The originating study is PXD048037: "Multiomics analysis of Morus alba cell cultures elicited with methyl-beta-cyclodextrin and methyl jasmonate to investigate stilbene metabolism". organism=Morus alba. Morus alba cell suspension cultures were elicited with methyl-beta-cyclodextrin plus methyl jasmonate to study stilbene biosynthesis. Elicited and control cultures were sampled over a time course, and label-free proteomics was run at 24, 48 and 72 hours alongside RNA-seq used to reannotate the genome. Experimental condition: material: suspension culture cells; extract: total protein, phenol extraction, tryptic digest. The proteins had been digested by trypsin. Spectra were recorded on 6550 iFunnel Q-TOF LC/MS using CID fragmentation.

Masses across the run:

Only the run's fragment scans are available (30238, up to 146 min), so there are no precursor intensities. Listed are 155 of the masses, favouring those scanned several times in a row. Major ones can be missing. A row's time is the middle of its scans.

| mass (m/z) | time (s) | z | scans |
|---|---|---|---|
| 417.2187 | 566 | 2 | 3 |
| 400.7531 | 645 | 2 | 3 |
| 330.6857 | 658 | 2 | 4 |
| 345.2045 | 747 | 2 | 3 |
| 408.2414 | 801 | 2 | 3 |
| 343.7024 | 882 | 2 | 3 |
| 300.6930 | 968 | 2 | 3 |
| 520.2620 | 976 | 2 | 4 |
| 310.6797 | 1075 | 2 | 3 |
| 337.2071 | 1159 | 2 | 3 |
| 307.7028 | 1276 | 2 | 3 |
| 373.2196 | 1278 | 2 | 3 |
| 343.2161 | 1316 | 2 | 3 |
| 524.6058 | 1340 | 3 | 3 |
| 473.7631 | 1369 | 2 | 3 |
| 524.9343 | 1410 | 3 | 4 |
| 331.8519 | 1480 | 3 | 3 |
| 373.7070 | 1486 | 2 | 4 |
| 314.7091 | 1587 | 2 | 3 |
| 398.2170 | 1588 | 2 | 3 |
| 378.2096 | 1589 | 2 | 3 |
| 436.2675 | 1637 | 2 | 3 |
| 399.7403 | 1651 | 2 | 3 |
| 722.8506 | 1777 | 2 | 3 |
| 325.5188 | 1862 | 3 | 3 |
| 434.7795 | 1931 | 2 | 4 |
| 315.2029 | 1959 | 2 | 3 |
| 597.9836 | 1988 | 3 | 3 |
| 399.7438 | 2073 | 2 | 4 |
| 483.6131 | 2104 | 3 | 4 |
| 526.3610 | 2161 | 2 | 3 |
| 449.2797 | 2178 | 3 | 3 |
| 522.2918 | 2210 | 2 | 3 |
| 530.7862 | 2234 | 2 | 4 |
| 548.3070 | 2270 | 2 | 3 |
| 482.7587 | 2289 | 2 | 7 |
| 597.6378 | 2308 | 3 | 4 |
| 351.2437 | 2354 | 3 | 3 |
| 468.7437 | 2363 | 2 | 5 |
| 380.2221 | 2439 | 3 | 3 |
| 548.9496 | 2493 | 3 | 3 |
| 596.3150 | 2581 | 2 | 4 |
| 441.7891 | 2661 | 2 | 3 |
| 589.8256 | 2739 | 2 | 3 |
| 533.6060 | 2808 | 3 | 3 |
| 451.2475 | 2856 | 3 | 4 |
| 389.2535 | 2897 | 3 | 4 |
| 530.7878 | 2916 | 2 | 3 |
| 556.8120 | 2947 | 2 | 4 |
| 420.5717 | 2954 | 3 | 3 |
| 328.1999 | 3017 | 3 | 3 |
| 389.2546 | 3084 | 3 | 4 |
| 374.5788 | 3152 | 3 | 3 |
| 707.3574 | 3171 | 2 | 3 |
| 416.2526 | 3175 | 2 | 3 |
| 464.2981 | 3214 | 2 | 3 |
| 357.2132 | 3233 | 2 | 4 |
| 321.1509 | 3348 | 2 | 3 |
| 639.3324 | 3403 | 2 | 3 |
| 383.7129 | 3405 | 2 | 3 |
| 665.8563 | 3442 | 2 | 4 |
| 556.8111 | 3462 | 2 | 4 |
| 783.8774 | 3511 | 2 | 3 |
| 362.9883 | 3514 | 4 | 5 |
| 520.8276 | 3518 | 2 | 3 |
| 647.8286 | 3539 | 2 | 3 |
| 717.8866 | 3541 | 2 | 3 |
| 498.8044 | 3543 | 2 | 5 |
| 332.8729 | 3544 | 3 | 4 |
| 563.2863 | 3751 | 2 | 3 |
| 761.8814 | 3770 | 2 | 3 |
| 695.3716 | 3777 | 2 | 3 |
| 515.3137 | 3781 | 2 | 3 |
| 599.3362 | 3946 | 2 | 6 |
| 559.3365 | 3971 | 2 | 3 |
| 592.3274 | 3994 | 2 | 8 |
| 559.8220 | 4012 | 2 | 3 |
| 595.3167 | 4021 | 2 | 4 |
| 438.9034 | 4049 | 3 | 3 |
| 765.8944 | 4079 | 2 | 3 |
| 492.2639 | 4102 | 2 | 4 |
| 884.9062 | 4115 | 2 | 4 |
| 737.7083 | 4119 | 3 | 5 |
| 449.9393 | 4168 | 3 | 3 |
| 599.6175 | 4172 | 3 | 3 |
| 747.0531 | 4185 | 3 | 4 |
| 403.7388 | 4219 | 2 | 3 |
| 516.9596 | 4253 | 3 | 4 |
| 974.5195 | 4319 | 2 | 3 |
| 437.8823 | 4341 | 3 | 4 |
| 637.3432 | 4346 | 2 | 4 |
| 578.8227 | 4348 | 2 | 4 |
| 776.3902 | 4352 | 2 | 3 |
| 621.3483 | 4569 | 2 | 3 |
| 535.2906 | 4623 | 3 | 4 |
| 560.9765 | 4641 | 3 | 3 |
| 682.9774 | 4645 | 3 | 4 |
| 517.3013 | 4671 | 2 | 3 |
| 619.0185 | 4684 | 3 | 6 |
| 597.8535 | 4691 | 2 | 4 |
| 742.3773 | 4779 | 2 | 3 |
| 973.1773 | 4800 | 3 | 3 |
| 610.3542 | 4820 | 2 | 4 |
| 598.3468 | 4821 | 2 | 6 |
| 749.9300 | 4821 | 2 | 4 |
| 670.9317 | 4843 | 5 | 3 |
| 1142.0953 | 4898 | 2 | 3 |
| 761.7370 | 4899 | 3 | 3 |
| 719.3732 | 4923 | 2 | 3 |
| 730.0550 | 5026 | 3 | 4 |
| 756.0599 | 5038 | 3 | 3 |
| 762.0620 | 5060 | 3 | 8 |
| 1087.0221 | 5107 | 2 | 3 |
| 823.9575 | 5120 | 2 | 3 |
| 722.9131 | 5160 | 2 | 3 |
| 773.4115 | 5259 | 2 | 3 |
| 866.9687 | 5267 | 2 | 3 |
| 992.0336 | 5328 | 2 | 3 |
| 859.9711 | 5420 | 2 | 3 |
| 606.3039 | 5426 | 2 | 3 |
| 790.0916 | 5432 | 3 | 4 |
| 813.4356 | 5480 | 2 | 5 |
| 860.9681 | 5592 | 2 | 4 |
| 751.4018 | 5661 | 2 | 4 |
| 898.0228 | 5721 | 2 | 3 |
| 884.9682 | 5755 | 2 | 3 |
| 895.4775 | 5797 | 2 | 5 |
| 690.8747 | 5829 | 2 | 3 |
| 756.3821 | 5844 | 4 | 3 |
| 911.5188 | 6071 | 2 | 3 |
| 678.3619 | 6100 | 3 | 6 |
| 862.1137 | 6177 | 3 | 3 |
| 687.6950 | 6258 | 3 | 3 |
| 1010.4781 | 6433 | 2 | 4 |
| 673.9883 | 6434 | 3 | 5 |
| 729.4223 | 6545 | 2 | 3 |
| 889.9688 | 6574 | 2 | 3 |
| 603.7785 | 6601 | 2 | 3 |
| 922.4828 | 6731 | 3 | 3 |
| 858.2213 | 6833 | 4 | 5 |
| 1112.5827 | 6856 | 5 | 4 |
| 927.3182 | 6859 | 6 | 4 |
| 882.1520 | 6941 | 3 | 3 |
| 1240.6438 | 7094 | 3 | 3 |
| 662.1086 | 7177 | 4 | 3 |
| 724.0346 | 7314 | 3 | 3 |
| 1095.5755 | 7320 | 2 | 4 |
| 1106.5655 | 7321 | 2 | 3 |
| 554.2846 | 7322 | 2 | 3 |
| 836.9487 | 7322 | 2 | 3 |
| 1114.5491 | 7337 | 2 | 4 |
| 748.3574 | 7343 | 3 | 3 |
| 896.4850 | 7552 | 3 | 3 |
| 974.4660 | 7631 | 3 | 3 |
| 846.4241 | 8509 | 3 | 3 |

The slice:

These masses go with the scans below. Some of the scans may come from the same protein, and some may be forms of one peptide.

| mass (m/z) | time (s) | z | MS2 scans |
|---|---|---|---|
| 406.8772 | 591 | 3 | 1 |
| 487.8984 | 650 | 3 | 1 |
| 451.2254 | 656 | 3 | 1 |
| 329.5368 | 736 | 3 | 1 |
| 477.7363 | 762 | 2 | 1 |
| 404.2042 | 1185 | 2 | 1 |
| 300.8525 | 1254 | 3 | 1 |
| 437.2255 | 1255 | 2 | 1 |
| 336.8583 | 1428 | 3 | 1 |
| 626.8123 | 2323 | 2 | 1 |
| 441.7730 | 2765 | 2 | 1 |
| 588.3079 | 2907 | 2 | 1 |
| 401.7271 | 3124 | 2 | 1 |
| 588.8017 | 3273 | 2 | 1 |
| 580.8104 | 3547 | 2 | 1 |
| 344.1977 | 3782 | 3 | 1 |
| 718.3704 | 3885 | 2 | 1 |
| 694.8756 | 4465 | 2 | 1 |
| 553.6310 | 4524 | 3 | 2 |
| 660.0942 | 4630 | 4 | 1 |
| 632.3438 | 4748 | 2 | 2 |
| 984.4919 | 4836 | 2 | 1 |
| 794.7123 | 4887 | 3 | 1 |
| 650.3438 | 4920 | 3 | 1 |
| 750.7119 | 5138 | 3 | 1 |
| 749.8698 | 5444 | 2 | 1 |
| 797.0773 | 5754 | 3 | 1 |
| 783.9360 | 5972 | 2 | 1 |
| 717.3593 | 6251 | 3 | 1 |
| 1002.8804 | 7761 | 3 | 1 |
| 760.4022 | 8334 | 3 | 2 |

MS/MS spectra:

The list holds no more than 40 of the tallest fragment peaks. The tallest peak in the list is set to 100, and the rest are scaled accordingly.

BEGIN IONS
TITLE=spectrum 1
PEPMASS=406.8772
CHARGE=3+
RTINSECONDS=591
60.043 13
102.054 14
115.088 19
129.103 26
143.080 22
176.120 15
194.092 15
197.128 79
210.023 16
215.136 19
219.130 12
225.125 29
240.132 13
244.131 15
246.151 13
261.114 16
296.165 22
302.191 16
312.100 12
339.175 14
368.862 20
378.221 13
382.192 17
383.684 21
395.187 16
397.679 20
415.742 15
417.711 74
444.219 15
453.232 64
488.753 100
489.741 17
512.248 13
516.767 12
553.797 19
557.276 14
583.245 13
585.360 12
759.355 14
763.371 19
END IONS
Top hit: EIAAATKEEEK
P(correct): 90%
Matched peaks:
y9++: 488.753
y7++: 417.711
y8++: 453.232
b2-H2O: 225.125
y1-H2O: 129.103
b3-H2O: 296.165
int. AA: 143.080
y6: 763.371
a2: 215.136
y6++: 382.192
y8-H2O++: 444.219
a1: 102.054

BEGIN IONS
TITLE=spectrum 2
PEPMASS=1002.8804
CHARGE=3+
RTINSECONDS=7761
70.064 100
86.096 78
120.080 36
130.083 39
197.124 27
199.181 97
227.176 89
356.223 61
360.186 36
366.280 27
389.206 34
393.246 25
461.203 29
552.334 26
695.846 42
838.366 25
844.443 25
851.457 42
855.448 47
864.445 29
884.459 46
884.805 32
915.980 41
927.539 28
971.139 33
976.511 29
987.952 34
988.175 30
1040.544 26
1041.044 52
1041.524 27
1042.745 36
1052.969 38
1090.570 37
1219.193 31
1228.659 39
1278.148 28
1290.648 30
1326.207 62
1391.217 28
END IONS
Top hit: no peptide assigned

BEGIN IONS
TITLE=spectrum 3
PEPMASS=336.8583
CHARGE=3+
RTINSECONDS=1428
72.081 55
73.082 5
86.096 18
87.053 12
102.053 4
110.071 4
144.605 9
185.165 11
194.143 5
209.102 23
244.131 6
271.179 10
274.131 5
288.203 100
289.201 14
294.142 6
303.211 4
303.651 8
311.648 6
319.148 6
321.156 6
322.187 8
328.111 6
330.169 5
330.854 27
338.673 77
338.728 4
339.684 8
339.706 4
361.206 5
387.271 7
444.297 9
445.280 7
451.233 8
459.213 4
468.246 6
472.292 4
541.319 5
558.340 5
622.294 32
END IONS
Top hit: AHLENGVLR
P(correct): 99%
Matched peaks:
y2: 288.203
Imm-V: 72.081
b6: 622.294
precursor-H2O+++: 330.854
b2: 209.102
Imm-L/I: 86.096
y2-NH3: 271.179
y4: 444.297
y2++: 144.605
b4: 451.233
b3: 322.187
y3: 387.271
b6++: 311.648
y5: 558.340
y3++: 194.143
y5-NH3: 541.319
b5-H2O++: 274.131
Imm-H: 110.071

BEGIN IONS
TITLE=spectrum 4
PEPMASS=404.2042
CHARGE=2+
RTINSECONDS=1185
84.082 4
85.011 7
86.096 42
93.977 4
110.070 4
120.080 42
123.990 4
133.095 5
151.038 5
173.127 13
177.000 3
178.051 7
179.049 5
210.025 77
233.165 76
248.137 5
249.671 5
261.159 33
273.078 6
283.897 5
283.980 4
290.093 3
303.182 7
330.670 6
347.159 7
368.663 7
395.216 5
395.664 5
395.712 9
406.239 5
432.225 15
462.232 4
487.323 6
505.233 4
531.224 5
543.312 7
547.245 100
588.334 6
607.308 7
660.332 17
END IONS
Top hit: IFDEAGR
P(correct): 65%
Matched peaks:
y5: 547.245
a2: 233.165
Imm-L/I: 86.096
Imm-F: 120.080
b2: 261.159
y4: 432.225
y3: 303.182
b4: 505.233

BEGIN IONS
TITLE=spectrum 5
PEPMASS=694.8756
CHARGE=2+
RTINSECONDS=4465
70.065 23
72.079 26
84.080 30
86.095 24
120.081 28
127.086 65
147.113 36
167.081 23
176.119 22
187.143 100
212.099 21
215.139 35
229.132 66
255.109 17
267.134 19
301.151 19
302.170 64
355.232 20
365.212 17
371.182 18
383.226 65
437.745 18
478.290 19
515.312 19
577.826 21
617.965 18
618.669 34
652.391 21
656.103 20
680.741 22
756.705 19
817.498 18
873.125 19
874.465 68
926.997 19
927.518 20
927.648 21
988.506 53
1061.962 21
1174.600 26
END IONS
Top hit: TLSVNPFDPSALK
P(correct): 99%
Matched peaks:
a2: 187.143
y8: 874.465
b4-H2O: 383.226
b3: 302.170
y9: 988.506
y1: 147.113
b2: 215.139
Imm-K-NH3: 84.080
Imm-F: 120.081
y11: 1174.600
Imm-V: 72.079
Imm-L/I: 86.095
Imm-P: 70.065
y5: 515.312
int. SVN: 301.151
y8++: 437.745

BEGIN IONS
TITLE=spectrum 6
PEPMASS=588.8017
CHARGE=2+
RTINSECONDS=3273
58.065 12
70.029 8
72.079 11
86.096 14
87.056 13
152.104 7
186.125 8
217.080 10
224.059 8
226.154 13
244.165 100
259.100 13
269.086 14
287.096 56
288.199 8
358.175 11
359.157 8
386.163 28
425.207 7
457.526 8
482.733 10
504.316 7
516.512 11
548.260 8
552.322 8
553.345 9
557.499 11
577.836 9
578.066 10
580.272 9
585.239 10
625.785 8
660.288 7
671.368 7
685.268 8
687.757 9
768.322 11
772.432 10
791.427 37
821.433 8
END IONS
Top hit: N[Deamidated]GNVDTAFIPK
P(correct): 45%
Matched peaks:
y2: 244.165
b3: 287.096
y7: 791.427
b4: 386.163
Imm-L/I: 86.096
b3-H2O: 269.086
y2-H2O: 226.154
a3: 259.100
Imm-N: 87.056
Imm-V: 72.079
int. DT: 217.080
precursor-NH3++: 580.272
y4: 504.316

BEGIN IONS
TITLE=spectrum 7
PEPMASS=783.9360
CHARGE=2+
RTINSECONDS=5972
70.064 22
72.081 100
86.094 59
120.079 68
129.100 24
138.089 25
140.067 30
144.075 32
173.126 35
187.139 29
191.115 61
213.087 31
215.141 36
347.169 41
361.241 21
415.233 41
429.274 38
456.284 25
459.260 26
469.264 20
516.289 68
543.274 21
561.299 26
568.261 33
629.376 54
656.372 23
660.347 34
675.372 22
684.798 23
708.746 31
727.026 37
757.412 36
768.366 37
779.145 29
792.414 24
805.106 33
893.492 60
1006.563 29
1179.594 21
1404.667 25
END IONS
Top hit: AFQTLLTYIGNVAR
P(correct): 90%
Matched peaks:
Imm-V: 72.081
Imm-F: 120.079
y5: 516.289
a2: 191.115
y8: 893.492
Imm-L/I: 86.094
y6: 629.376
b3: 347.169
b7-H2O: 757.412
y9: 1006.563
b5: 561.299
y4: 459.260
b6-H2O: 656.372

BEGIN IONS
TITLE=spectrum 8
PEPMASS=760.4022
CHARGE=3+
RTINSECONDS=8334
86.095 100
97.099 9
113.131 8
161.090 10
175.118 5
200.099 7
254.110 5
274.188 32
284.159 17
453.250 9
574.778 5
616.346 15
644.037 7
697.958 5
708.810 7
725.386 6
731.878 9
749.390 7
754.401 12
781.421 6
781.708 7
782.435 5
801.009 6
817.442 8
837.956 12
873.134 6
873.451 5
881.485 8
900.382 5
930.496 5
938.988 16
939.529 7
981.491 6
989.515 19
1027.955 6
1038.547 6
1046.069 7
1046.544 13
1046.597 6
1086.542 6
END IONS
Top hit: none found

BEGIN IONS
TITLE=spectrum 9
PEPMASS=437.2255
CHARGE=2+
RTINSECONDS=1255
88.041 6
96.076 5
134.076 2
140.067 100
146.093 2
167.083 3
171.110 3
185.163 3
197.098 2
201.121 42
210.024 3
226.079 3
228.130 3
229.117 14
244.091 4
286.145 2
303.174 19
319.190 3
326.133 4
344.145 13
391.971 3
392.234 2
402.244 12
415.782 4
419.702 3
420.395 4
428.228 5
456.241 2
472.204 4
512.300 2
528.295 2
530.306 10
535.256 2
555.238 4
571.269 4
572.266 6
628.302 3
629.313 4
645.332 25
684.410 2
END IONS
Top hit: DLDQVAGR
P(correct): 95%
Matched peaks:
a2: 201.121
y6: 645.332
y3: 303.174
b2: 229.117
b3: 344.145
y4: 402.244
y5: 530.306
precursor-H2O++: 428.228
b5: 571.269
int. DQ: 244.091
b4: 472.204
b3-H2O: 326.133
y6-NH3: 628.302
int. LDQV: 456.241

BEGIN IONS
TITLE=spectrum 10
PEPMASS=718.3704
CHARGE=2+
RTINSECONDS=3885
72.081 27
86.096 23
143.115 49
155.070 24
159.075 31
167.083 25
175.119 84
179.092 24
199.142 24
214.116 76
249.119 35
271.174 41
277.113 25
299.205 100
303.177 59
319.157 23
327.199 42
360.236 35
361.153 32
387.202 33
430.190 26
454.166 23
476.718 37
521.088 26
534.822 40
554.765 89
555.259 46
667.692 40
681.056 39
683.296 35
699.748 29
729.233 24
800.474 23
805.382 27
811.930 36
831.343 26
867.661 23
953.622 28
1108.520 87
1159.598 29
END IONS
Top hit: FEGAMTAAQLIQR
P(correct): 60%
Alternatives: GRHRDGSRPNQR (10%)
Matched peaks (top candidate):
y1: 175.119
y2: 303.177
a2: 249.119
b2: 277.113
Imm-L/I: 86.096

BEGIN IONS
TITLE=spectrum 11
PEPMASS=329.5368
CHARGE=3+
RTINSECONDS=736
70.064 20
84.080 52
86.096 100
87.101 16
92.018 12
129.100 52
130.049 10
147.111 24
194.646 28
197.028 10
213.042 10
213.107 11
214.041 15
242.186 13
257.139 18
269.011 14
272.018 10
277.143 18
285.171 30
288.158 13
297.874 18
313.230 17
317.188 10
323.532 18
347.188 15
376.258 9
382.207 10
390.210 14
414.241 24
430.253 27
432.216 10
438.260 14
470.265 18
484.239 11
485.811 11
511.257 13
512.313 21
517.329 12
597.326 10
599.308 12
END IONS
Top hit: ARLEELKK
P(correct): 85%
Matched peaks:
Imm-L/I: 86.096
Imm-K-NH3: 84.080
y1-H2O: 129.100
y3++: 194.646
y1: 147.111
b4: 470.265
precursor-H2O+++: 323.532
a3: 313.230
y4: 517.329
b5: 599.308

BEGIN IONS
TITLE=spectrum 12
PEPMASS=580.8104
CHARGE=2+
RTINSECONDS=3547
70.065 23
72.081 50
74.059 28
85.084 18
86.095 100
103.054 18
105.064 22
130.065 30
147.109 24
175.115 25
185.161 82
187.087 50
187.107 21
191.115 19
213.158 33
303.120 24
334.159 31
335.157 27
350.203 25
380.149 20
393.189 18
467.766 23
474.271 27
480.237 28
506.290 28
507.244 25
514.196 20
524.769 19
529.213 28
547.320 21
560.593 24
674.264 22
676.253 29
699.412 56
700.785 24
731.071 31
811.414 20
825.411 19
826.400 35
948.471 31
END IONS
Top hit: LVSSLFHMAR
P(correct): 60%
Matched peaks:
Imm-L/I: 86.095
Imm-V: 72.081
b2: 213.158
y8: 948.471

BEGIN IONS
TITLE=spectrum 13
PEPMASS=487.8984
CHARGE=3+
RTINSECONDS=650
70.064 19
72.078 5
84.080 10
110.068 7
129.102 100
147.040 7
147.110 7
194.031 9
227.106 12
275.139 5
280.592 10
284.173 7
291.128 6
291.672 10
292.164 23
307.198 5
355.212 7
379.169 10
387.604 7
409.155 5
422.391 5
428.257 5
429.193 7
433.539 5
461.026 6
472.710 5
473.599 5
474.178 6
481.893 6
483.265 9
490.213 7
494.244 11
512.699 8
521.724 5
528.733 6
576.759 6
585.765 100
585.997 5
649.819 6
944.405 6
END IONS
Top hit: YKPESC[Carbamidomethyl]DVQAHK
P(correct): 99%
Matched peaks:
y10++: 585.765
y1-H2O: 129.102
b2: 292.164
Imm-P: 70.064
y5++: 291.672
Imm-K-NH3: 84.080
y4: 483.265
y7++: 429.193
y3: 355.212
y1: 147.110
b8++: 490.213
y2: 284.173
y10-H2O++: 576.759
y11++: 649.819
precursor-H2O+++: 481.893
y9-NH3++: 528.733
y8++: 472.710
b2-NH3: 275.139
y11+++: 433.539
Imm-V: 72.078

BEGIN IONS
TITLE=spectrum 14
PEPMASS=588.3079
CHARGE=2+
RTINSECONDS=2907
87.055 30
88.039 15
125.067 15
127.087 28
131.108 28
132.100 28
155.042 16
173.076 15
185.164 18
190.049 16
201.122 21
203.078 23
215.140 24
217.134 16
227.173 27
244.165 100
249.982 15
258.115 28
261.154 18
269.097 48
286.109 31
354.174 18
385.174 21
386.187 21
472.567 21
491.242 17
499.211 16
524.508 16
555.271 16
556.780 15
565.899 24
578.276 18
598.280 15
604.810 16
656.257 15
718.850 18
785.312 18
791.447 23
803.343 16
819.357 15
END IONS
Top hit: NGNVDTAFIPK
P(correct): 90%
Matched peaks:
y2: 244.165
b3: 286.109
a1: 87.055
a3: 258.115
b2-NH3: 155.042
b8: 819.357
Imm-D: 88.039

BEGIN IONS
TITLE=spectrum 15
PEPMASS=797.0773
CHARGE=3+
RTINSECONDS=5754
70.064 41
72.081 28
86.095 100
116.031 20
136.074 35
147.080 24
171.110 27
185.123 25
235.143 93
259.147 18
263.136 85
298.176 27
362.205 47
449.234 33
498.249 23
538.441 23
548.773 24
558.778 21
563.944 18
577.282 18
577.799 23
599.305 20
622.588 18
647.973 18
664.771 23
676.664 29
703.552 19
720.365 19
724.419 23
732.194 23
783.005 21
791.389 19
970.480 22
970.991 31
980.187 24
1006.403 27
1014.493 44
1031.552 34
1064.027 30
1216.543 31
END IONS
Top hit: YVVSPITGELIPISEMSEHMR via the M+1 peak
P(correct): 60%
Matched peaks:
Imm-L/I: 86.095
a2: 235.143
b2: 263.136
b3: 362.205
Imm-P: 70.064
Imm-Y: 136.074
b4: 449.234
y10: 1216.543
Imm-V: 72.081
int. SPI: 298.176
y8: 1006.403
int. PITGE: 498.249
y17++: 970.480

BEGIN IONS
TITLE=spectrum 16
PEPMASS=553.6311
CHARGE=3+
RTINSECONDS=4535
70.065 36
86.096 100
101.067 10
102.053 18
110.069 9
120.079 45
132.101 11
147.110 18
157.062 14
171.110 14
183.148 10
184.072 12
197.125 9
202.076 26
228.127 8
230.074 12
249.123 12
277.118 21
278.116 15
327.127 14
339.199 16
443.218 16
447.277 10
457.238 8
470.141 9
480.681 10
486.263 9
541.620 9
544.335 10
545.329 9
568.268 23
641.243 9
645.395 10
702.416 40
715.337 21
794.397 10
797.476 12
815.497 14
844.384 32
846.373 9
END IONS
Top hit: NDPIQFELGTGQVIK
P(correct): 99%
Matched peaks:
Imm-L/I: 86.096
Imm-F: 120.079
y7: 702.416
Imm-P: 70.065
b7: 844.384
b5: 568.268
int. FE: 277.118
b6: 715.337
y1: 147.110
int. PIQ: 339.199
y8: 815.497
b3: 327.127
int. LG: 171.110
b2: 230.074
int. FE-CO: 249.123
y8-H2O: 797.476
y6: 645.395
y5: 544.335

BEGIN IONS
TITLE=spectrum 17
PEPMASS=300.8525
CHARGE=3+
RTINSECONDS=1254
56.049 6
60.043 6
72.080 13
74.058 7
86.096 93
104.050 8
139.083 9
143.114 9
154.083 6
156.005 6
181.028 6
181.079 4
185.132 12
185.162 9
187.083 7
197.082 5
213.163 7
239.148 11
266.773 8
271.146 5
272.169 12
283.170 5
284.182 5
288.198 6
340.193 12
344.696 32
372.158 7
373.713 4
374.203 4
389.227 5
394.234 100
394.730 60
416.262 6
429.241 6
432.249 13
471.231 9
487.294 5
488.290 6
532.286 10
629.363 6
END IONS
Top hit: LVRPYPR
P(correct): 90%
Matched peaks:
y6++: 394.234
Imm-L/I: 86.096
y5++: 344.696
Imm-V: 72.080
b3++: 185.132
y2: 272.169
y4: 532.286
a2: 185.162
b2: 213.163
b5: 629.363

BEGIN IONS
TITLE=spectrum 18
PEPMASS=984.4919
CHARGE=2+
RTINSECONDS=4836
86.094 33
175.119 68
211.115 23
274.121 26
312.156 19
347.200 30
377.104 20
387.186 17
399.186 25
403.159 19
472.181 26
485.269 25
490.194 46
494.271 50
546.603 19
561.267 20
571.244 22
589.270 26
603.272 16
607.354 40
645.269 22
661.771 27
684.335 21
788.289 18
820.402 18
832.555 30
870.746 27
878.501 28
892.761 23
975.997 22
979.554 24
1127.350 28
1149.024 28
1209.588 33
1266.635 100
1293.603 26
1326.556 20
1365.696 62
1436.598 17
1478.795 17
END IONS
Top hit: ISEC[Carbamidomethyl]LVGDDTGTILFTAR
P(correct): 99%
Matched peaks:
y12: 1266.635
y1: 175.119
y13: 1365.696
y4: 494.271
b4: 490.194
y5: 607.354
y11: 1209.588
Imm-L/I: 86.094
y3: 347.200
y8: 878.501
int. C[Carbamidomethyl]L: 274.121
b4-H2O: 472.181
y9: 979.554
precursor-NH3++: 975.997
b6-H2O: 684.335
b3-H2O: 312.156
y14: 1478.795
b5: 603.272

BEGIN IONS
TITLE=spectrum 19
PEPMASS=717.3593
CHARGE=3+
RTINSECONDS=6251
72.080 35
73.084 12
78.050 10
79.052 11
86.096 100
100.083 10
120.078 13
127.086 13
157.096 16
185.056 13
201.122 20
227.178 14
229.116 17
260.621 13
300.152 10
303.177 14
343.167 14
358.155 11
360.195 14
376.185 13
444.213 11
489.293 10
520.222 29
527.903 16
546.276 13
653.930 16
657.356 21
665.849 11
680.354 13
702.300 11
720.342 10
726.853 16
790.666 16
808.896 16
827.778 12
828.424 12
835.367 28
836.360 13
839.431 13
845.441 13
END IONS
Top hit: ESAPSIIFIDEIDSLC[Carbamidomethyl]GQR
P(correct): 90%
Matched peaks:
Imm-L/I: 86.096
y4: 520.222
y7: 835.367
int. SI: 201.122
int. ID: 229.116
y12++: 726.853
y2: 303.177
y3: 360.195
y3-NH3: 343.167
b8: 845.441
y4++: 260.621
Imm-F: 120.078
int. FID: 376.185
b7-H2O: 680.354
y6: 720.342

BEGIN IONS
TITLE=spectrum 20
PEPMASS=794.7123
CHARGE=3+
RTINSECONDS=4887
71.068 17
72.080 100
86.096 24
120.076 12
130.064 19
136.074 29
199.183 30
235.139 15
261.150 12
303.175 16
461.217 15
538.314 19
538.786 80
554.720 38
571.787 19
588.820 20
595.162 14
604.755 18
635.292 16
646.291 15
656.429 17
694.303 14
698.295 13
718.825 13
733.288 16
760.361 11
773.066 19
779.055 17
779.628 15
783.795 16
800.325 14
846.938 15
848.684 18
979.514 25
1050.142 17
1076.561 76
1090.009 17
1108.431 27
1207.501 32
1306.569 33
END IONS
Top hit: MDSHVYPDYVVPPSYDSLLGK
P(correct): 90%
Matched peaks:
Imm-V: 72.080
y10++: 538.786
y10: 1076.561
b9++: 554.720
b11: 1306.569
b10: 1207.501
Imm-Y: 136.074
b9: 1108.431
y9: 979.514
Imm-L/I: 86.096
b19++: 1090.009
b6: 733.288

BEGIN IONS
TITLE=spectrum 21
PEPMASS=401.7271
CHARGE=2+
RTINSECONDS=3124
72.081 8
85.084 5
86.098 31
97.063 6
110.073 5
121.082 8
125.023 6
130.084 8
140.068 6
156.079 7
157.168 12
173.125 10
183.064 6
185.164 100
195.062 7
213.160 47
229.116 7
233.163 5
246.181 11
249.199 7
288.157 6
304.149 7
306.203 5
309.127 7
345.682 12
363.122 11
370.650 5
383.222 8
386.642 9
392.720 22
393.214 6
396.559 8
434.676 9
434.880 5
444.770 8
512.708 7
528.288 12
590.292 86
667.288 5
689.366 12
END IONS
Top hit: LVSSLFH
P(correct): 65%
Matched peaks:
a2: 185.164
y5: 590.292
b2: 213.160
Imm-L/I: 86.098
precursor-H2O++: 392.720
y6: 689.366
Imm-V: 72.081
y1: 156.079
precursor-NH3++: 393.214
int. SSL: 288.157
Imm-H: 110.073

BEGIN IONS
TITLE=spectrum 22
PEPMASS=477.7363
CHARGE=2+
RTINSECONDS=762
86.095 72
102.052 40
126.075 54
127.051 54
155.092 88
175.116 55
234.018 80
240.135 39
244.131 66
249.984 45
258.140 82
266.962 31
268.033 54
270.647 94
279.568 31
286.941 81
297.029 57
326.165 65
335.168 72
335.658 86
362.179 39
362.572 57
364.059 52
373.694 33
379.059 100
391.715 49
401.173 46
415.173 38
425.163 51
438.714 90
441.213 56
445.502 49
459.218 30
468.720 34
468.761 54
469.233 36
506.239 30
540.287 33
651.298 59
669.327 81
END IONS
Top hit: none found

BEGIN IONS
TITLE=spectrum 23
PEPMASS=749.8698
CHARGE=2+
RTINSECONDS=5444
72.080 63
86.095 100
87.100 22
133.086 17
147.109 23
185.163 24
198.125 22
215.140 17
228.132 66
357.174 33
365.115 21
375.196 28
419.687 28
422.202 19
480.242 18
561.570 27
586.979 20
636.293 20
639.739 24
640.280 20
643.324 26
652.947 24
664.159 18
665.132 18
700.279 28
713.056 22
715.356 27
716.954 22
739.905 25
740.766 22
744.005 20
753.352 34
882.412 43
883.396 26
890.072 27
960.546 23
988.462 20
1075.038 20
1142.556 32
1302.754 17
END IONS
Top hit: GGIEFLELC[Carbamidomethyl]GFEK
P(correct): 99%
Matched peaks:
Imm-L/I: 86.095
b3: 228.132
y7: 882.412
y6: 753.352
b4: 357.174
y9: 1142.556
y1: 147.109
y10++: 636.293
y5: 640.280
y4: 480.242

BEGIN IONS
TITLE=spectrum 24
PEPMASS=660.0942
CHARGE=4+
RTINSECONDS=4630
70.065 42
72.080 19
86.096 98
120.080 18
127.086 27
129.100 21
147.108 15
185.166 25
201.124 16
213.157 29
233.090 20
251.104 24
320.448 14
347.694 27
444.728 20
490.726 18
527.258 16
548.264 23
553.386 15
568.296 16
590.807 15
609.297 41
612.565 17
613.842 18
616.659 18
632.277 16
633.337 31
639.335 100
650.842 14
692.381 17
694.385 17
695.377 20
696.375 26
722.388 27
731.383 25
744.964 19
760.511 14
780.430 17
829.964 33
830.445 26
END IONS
Top hit: TAHELGIPC[Carbamidomethyl]VAVYSTIDKDALHVK
P(correct): 90%
Matched peaks:
y17+++: 639.335
Imm-L/I: 86.096
Imm-P: 70.065
b6: 609.297
y15++: 829.964
b7: 722.388
int. YS: 251.104
y12++: 695.377
Imm-V: 72.080
y11++: 613.842
y14++: 780.430

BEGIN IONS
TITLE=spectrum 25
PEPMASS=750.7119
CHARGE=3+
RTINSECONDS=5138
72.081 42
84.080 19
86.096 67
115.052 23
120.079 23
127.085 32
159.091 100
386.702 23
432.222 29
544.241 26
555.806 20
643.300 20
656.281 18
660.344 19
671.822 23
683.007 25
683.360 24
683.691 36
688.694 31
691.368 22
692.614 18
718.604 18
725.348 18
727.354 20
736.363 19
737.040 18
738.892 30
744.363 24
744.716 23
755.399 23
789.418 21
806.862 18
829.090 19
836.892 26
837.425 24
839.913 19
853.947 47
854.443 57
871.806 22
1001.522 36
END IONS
Top hit: unknown

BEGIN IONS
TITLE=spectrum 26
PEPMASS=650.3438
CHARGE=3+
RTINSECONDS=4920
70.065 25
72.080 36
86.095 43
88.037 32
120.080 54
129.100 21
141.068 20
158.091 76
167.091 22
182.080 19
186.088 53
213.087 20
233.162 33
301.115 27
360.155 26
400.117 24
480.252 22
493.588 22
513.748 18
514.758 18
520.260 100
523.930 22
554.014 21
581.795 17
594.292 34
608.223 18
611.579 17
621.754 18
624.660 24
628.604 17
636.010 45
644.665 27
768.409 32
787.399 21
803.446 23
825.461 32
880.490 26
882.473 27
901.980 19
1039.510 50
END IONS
Top hit: unassigned

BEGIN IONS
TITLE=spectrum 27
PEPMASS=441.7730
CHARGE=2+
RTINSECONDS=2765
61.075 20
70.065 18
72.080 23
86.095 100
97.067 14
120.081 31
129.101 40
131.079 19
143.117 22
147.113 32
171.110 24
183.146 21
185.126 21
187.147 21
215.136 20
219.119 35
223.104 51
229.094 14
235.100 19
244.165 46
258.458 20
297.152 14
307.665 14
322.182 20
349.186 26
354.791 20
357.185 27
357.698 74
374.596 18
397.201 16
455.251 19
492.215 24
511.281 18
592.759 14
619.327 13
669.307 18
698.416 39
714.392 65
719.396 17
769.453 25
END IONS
Top hit: IANLNIPK
P(correct): 98%
Matched peaks:
Imm-L/I: 86.095
y2: 244.165
y1-H2O: 129.101
y6: 698.416
y1: 147.113
y7: 769.453
b2: 185.126
Imm-P: 70.065
b7-NH3: 719.396

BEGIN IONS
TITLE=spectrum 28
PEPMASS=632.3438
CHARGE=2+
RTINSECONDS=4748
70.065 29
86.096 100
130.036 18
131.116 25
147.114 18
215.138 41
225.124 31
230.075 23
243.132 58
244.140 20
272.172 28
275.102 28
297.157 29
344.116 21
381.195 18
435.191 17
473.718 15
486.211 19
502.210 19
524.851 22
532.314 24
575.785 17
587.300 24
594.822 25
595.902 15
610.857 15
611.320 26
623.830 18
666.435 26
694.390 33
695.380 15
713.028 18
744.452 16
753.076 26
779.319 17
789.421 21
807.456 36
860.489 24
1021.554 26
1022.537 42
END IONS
Top hit: IEGGEFVFLPR
P(correct): 90%
Matched peaks:
Imm-L/I: 86.096
b2: 243.132
a2: 215.138
b2-H2O: 225.124
Imm-P: 70.065
y2: 272.172
y9: 1021.554
y4: 532.314
b5: 486.211
precursor-NH3++: 623.830
y10++: 575.785

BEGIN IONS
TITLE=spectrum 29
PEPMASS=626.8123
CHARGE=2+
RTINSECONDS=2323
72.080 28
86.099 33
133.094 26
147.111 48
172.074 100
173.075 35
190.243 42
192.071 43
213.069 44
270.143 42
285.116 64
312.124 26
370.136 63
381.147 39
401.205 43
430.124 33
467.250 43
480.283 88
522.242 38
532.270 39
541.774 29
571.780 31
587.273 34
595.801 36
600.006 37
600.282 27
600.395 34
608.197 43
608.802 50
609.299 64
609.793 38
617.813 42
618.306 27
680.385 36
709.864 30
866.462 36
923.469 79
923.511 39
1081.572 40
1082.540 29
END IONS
Top hit: GNGTGGESIYGLK
P(correct): 99%
Matched peaks:
b2: 172.074
y4: 480.283
y9: 923.469
b5-NH3: 370.136
y1: 147.111
precursor-H2O++: 617.813
y11: 1081.572
y11-H2O++: 532.270
y8: 866.462
y6: 680.385
Imm-L/I: 86.099
precursor-NH3++: 618.306
b4-H2O: 312.124

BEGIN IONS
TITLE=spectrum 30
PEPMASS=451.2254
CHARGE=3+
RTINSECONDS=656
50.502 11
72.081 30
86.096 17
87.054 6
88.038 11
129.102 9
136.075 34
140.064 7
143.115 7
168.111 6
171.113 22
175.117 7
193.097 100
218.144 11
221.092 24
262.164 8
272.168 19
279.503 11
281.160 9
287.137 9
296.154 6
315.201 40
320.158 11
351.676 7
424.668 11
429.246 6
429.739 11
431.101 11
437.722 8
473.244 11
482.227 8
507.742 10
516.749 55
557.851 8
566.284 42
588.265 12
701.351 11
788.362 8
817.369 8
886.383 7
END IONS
Top hit: GYVASSGLPDETR
P(correct): 70%
Matched peaks:
a2: 193.097
y10++: 516.749
y11++: 566.284
Imm-Y: 136.075
Imm-V: 72.081
b2: 221.092
int. VA: 171.113
Imm-L/I: 86.096
Imm-D: 88.038
b3: 320.158
y10-H2O++: 507.742
y8++: 437.722
y1: 175.117

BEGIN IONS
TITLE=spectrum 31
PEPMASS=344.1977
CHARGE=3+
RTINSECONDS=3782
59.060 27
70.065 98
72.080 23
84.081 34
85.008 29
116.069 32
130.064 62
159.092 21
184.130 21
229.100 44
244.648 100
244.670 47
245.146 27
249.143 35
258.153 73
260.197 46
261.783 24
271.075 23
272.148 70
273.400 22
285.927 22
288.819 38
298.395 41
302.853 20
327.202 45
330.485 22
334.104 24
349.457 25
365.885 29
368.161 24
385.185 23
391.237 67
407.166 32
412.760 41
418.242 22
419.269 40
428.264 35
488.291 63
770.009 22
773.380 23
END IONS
Top hit: DKLWPMLK
P(correct): 80%
Matched peaks:
y4++: 244.648
Imm-P: 70.065
b4++: 272.148
y3: 391.237
y4: 488.291
y2: 260.197
int. KLW: 428.264
Imm-K-NH3: 84.081
Imm-W: 159.092

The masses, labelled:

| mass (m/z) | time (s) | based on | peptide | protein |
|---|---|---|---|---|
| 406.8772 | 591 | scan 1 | EIAAATKEEEK | peptidylprolyl isomerase (W9RQL9) |
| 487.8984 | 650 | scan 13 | YKPESC[Carbamidomethyl]DVQAHK | peptidylprolyl isomerase (W9RP68) |
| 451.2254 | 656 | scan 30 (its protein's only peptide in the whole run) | GYVASSGLPDETR (uncertain) | Large subunit GTPase 1-like protein (W9RQ15), if the peptide is right (rests on one peptide) |
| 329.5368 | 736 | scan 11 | ARLEELKK | peptidylprolyl isomerase (W9RQL9) |
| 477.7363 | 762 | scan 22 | not assigned | - |
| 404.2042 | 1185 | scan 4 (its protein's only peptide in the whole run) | IFDEAGR (uncertain) | Homeobox-leucine zipper protein HOX32 (W9RI95), if the peptide is right (rests on one peptide) |
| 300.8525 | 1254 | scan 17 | LVRPYPR | FAS-associated factor 2-B (W9SB84) |
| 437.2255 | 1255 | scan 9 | DLDQVAGR | 40S ribosomal protein S19-1 (W9QIN8) |
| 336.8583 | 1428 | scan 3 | AHLENGVLR | SHSP domain-containing protein (W9QR81) |
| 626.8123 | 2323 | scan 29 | GNGTGGESIYGLK | Peptidyl-prolyl cis-trans isomerase (W9RQR8) |
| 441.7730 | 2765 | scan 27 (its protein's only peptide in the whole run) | IANLNIPK | Lysine--tRNA ligase (W9QVJ5) (rests on one peptide) |
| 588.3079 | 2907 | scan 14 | NGNVDTAFIPK | Biotin carboxylase (W9RVM8) |
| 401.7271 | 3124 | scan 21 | LVSSLFH (uncertain) | Vacuolar protein sorting-associated protein 4 (W9QRN7), if the peptide is right |
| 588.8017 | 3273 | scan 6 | N[Deamidated]GNVDTAFIPK (only a guess) | Biotin carboxylase (W9RVM8), if the peptide is right |
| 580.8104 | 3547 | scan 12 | LVSSLFHMAR (uncertain) | Vacuolar protein sorting-associated protein 4 (W9QRN7), if the peptide is right |
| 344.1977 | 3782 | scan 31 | DKLWPMLK (uncertain) | Elongation factor 2 (W9R0F3), if the peptide is right |
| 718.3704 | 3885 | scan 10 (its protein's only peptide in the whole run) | FEGAMTAAQLIQR (uncertain) | Thioredoxin Y1 (W9S850), if the peptide is right (rests on one peptide) |
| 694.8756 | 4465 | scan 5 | TLSVNPFDPSALK | Ribosome-recycling factor, chloroplastic (W9SAR3) |
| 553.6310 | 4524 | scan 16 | NDPIQFELGTGQVIK | peptidylprolyl isomerase (W9RP68) |
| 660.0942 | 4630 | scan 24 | TAHELGIPC[Carbamidomethyl]VAVYSTIDKDALHVK | Biotin carboxylase (W9RVM8) |
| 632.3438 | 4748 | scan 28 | IEGGEFVFLPR | UBX domain-containing protein 1 (W9RP67) |
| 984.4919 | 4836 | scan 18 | ISEC[Carbamidomethyl]LVGDDTGTILFTAR | Single-stranded DNA binding protein Ssb-like OB fold domain-containing protein (W9RPM9) |
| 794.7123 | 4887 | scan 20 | MDSHVYPDYVVPPSYDSLLGK | Biotin carboxylase (W9RVM8) |
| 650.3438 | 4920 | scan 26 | not assigned | - |
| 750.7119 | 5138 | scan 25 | not assigned | - |
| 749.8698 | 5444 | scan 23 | GGIEFLELC[Carbamidomethyl]GFEK | UBX domain-containing protein 1 (W9RP67) |
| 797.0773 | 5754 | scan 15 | YVVSPITGELIPISEMSEHMR via the M+1 peak (uncertain) | Putative splicing factor 3A subunit 1 (W9SAG2), if the peptide is right |
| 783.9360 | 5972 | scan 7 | AFQTLLTYIGNVAR | UBX domain-containing protein 1 (W9RP67) |
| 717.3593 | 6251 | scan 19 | ESAPSIIFIDEIDSLC[Carbamidomethyl]GQR | Vacuolar protein sorting-associated protein 4 (W9QRN7) |
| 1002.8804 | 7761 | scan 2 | not assigned | - |
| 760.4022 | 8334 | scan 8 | not assigned | - |

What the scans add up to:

- Scans 1 and 11: 2 peptides of peptidylprolyl isomerase (L484_025337, W9RQL9, Morus notabilis). These scans cover residues 136-143 and 146-156 of its 186 residues.
- Scans 7, 23 and 28: 3 peptides of UBX domain-containing protein 1 (L484_022030, W9RP67, Morus notabilis). These scans cover residues 323-336 and 362-385 of its 412 residues.
- Scans 13 and 16: 2 peptides of peptidylprolyl isomerase (L484_015820, W9RP68, Morus notabilis). These scans cover residues 38-49 and 74-88 of its 152 residues.
- Scans 14, 20 and 24: 3 peptides of Biotin carboxylase (L484_008219, W9RVM8, Morus notabilis). These scans cover residues 86-109, 434-454 and 499-509 of its 534 residues. Scan 6 may belong here too.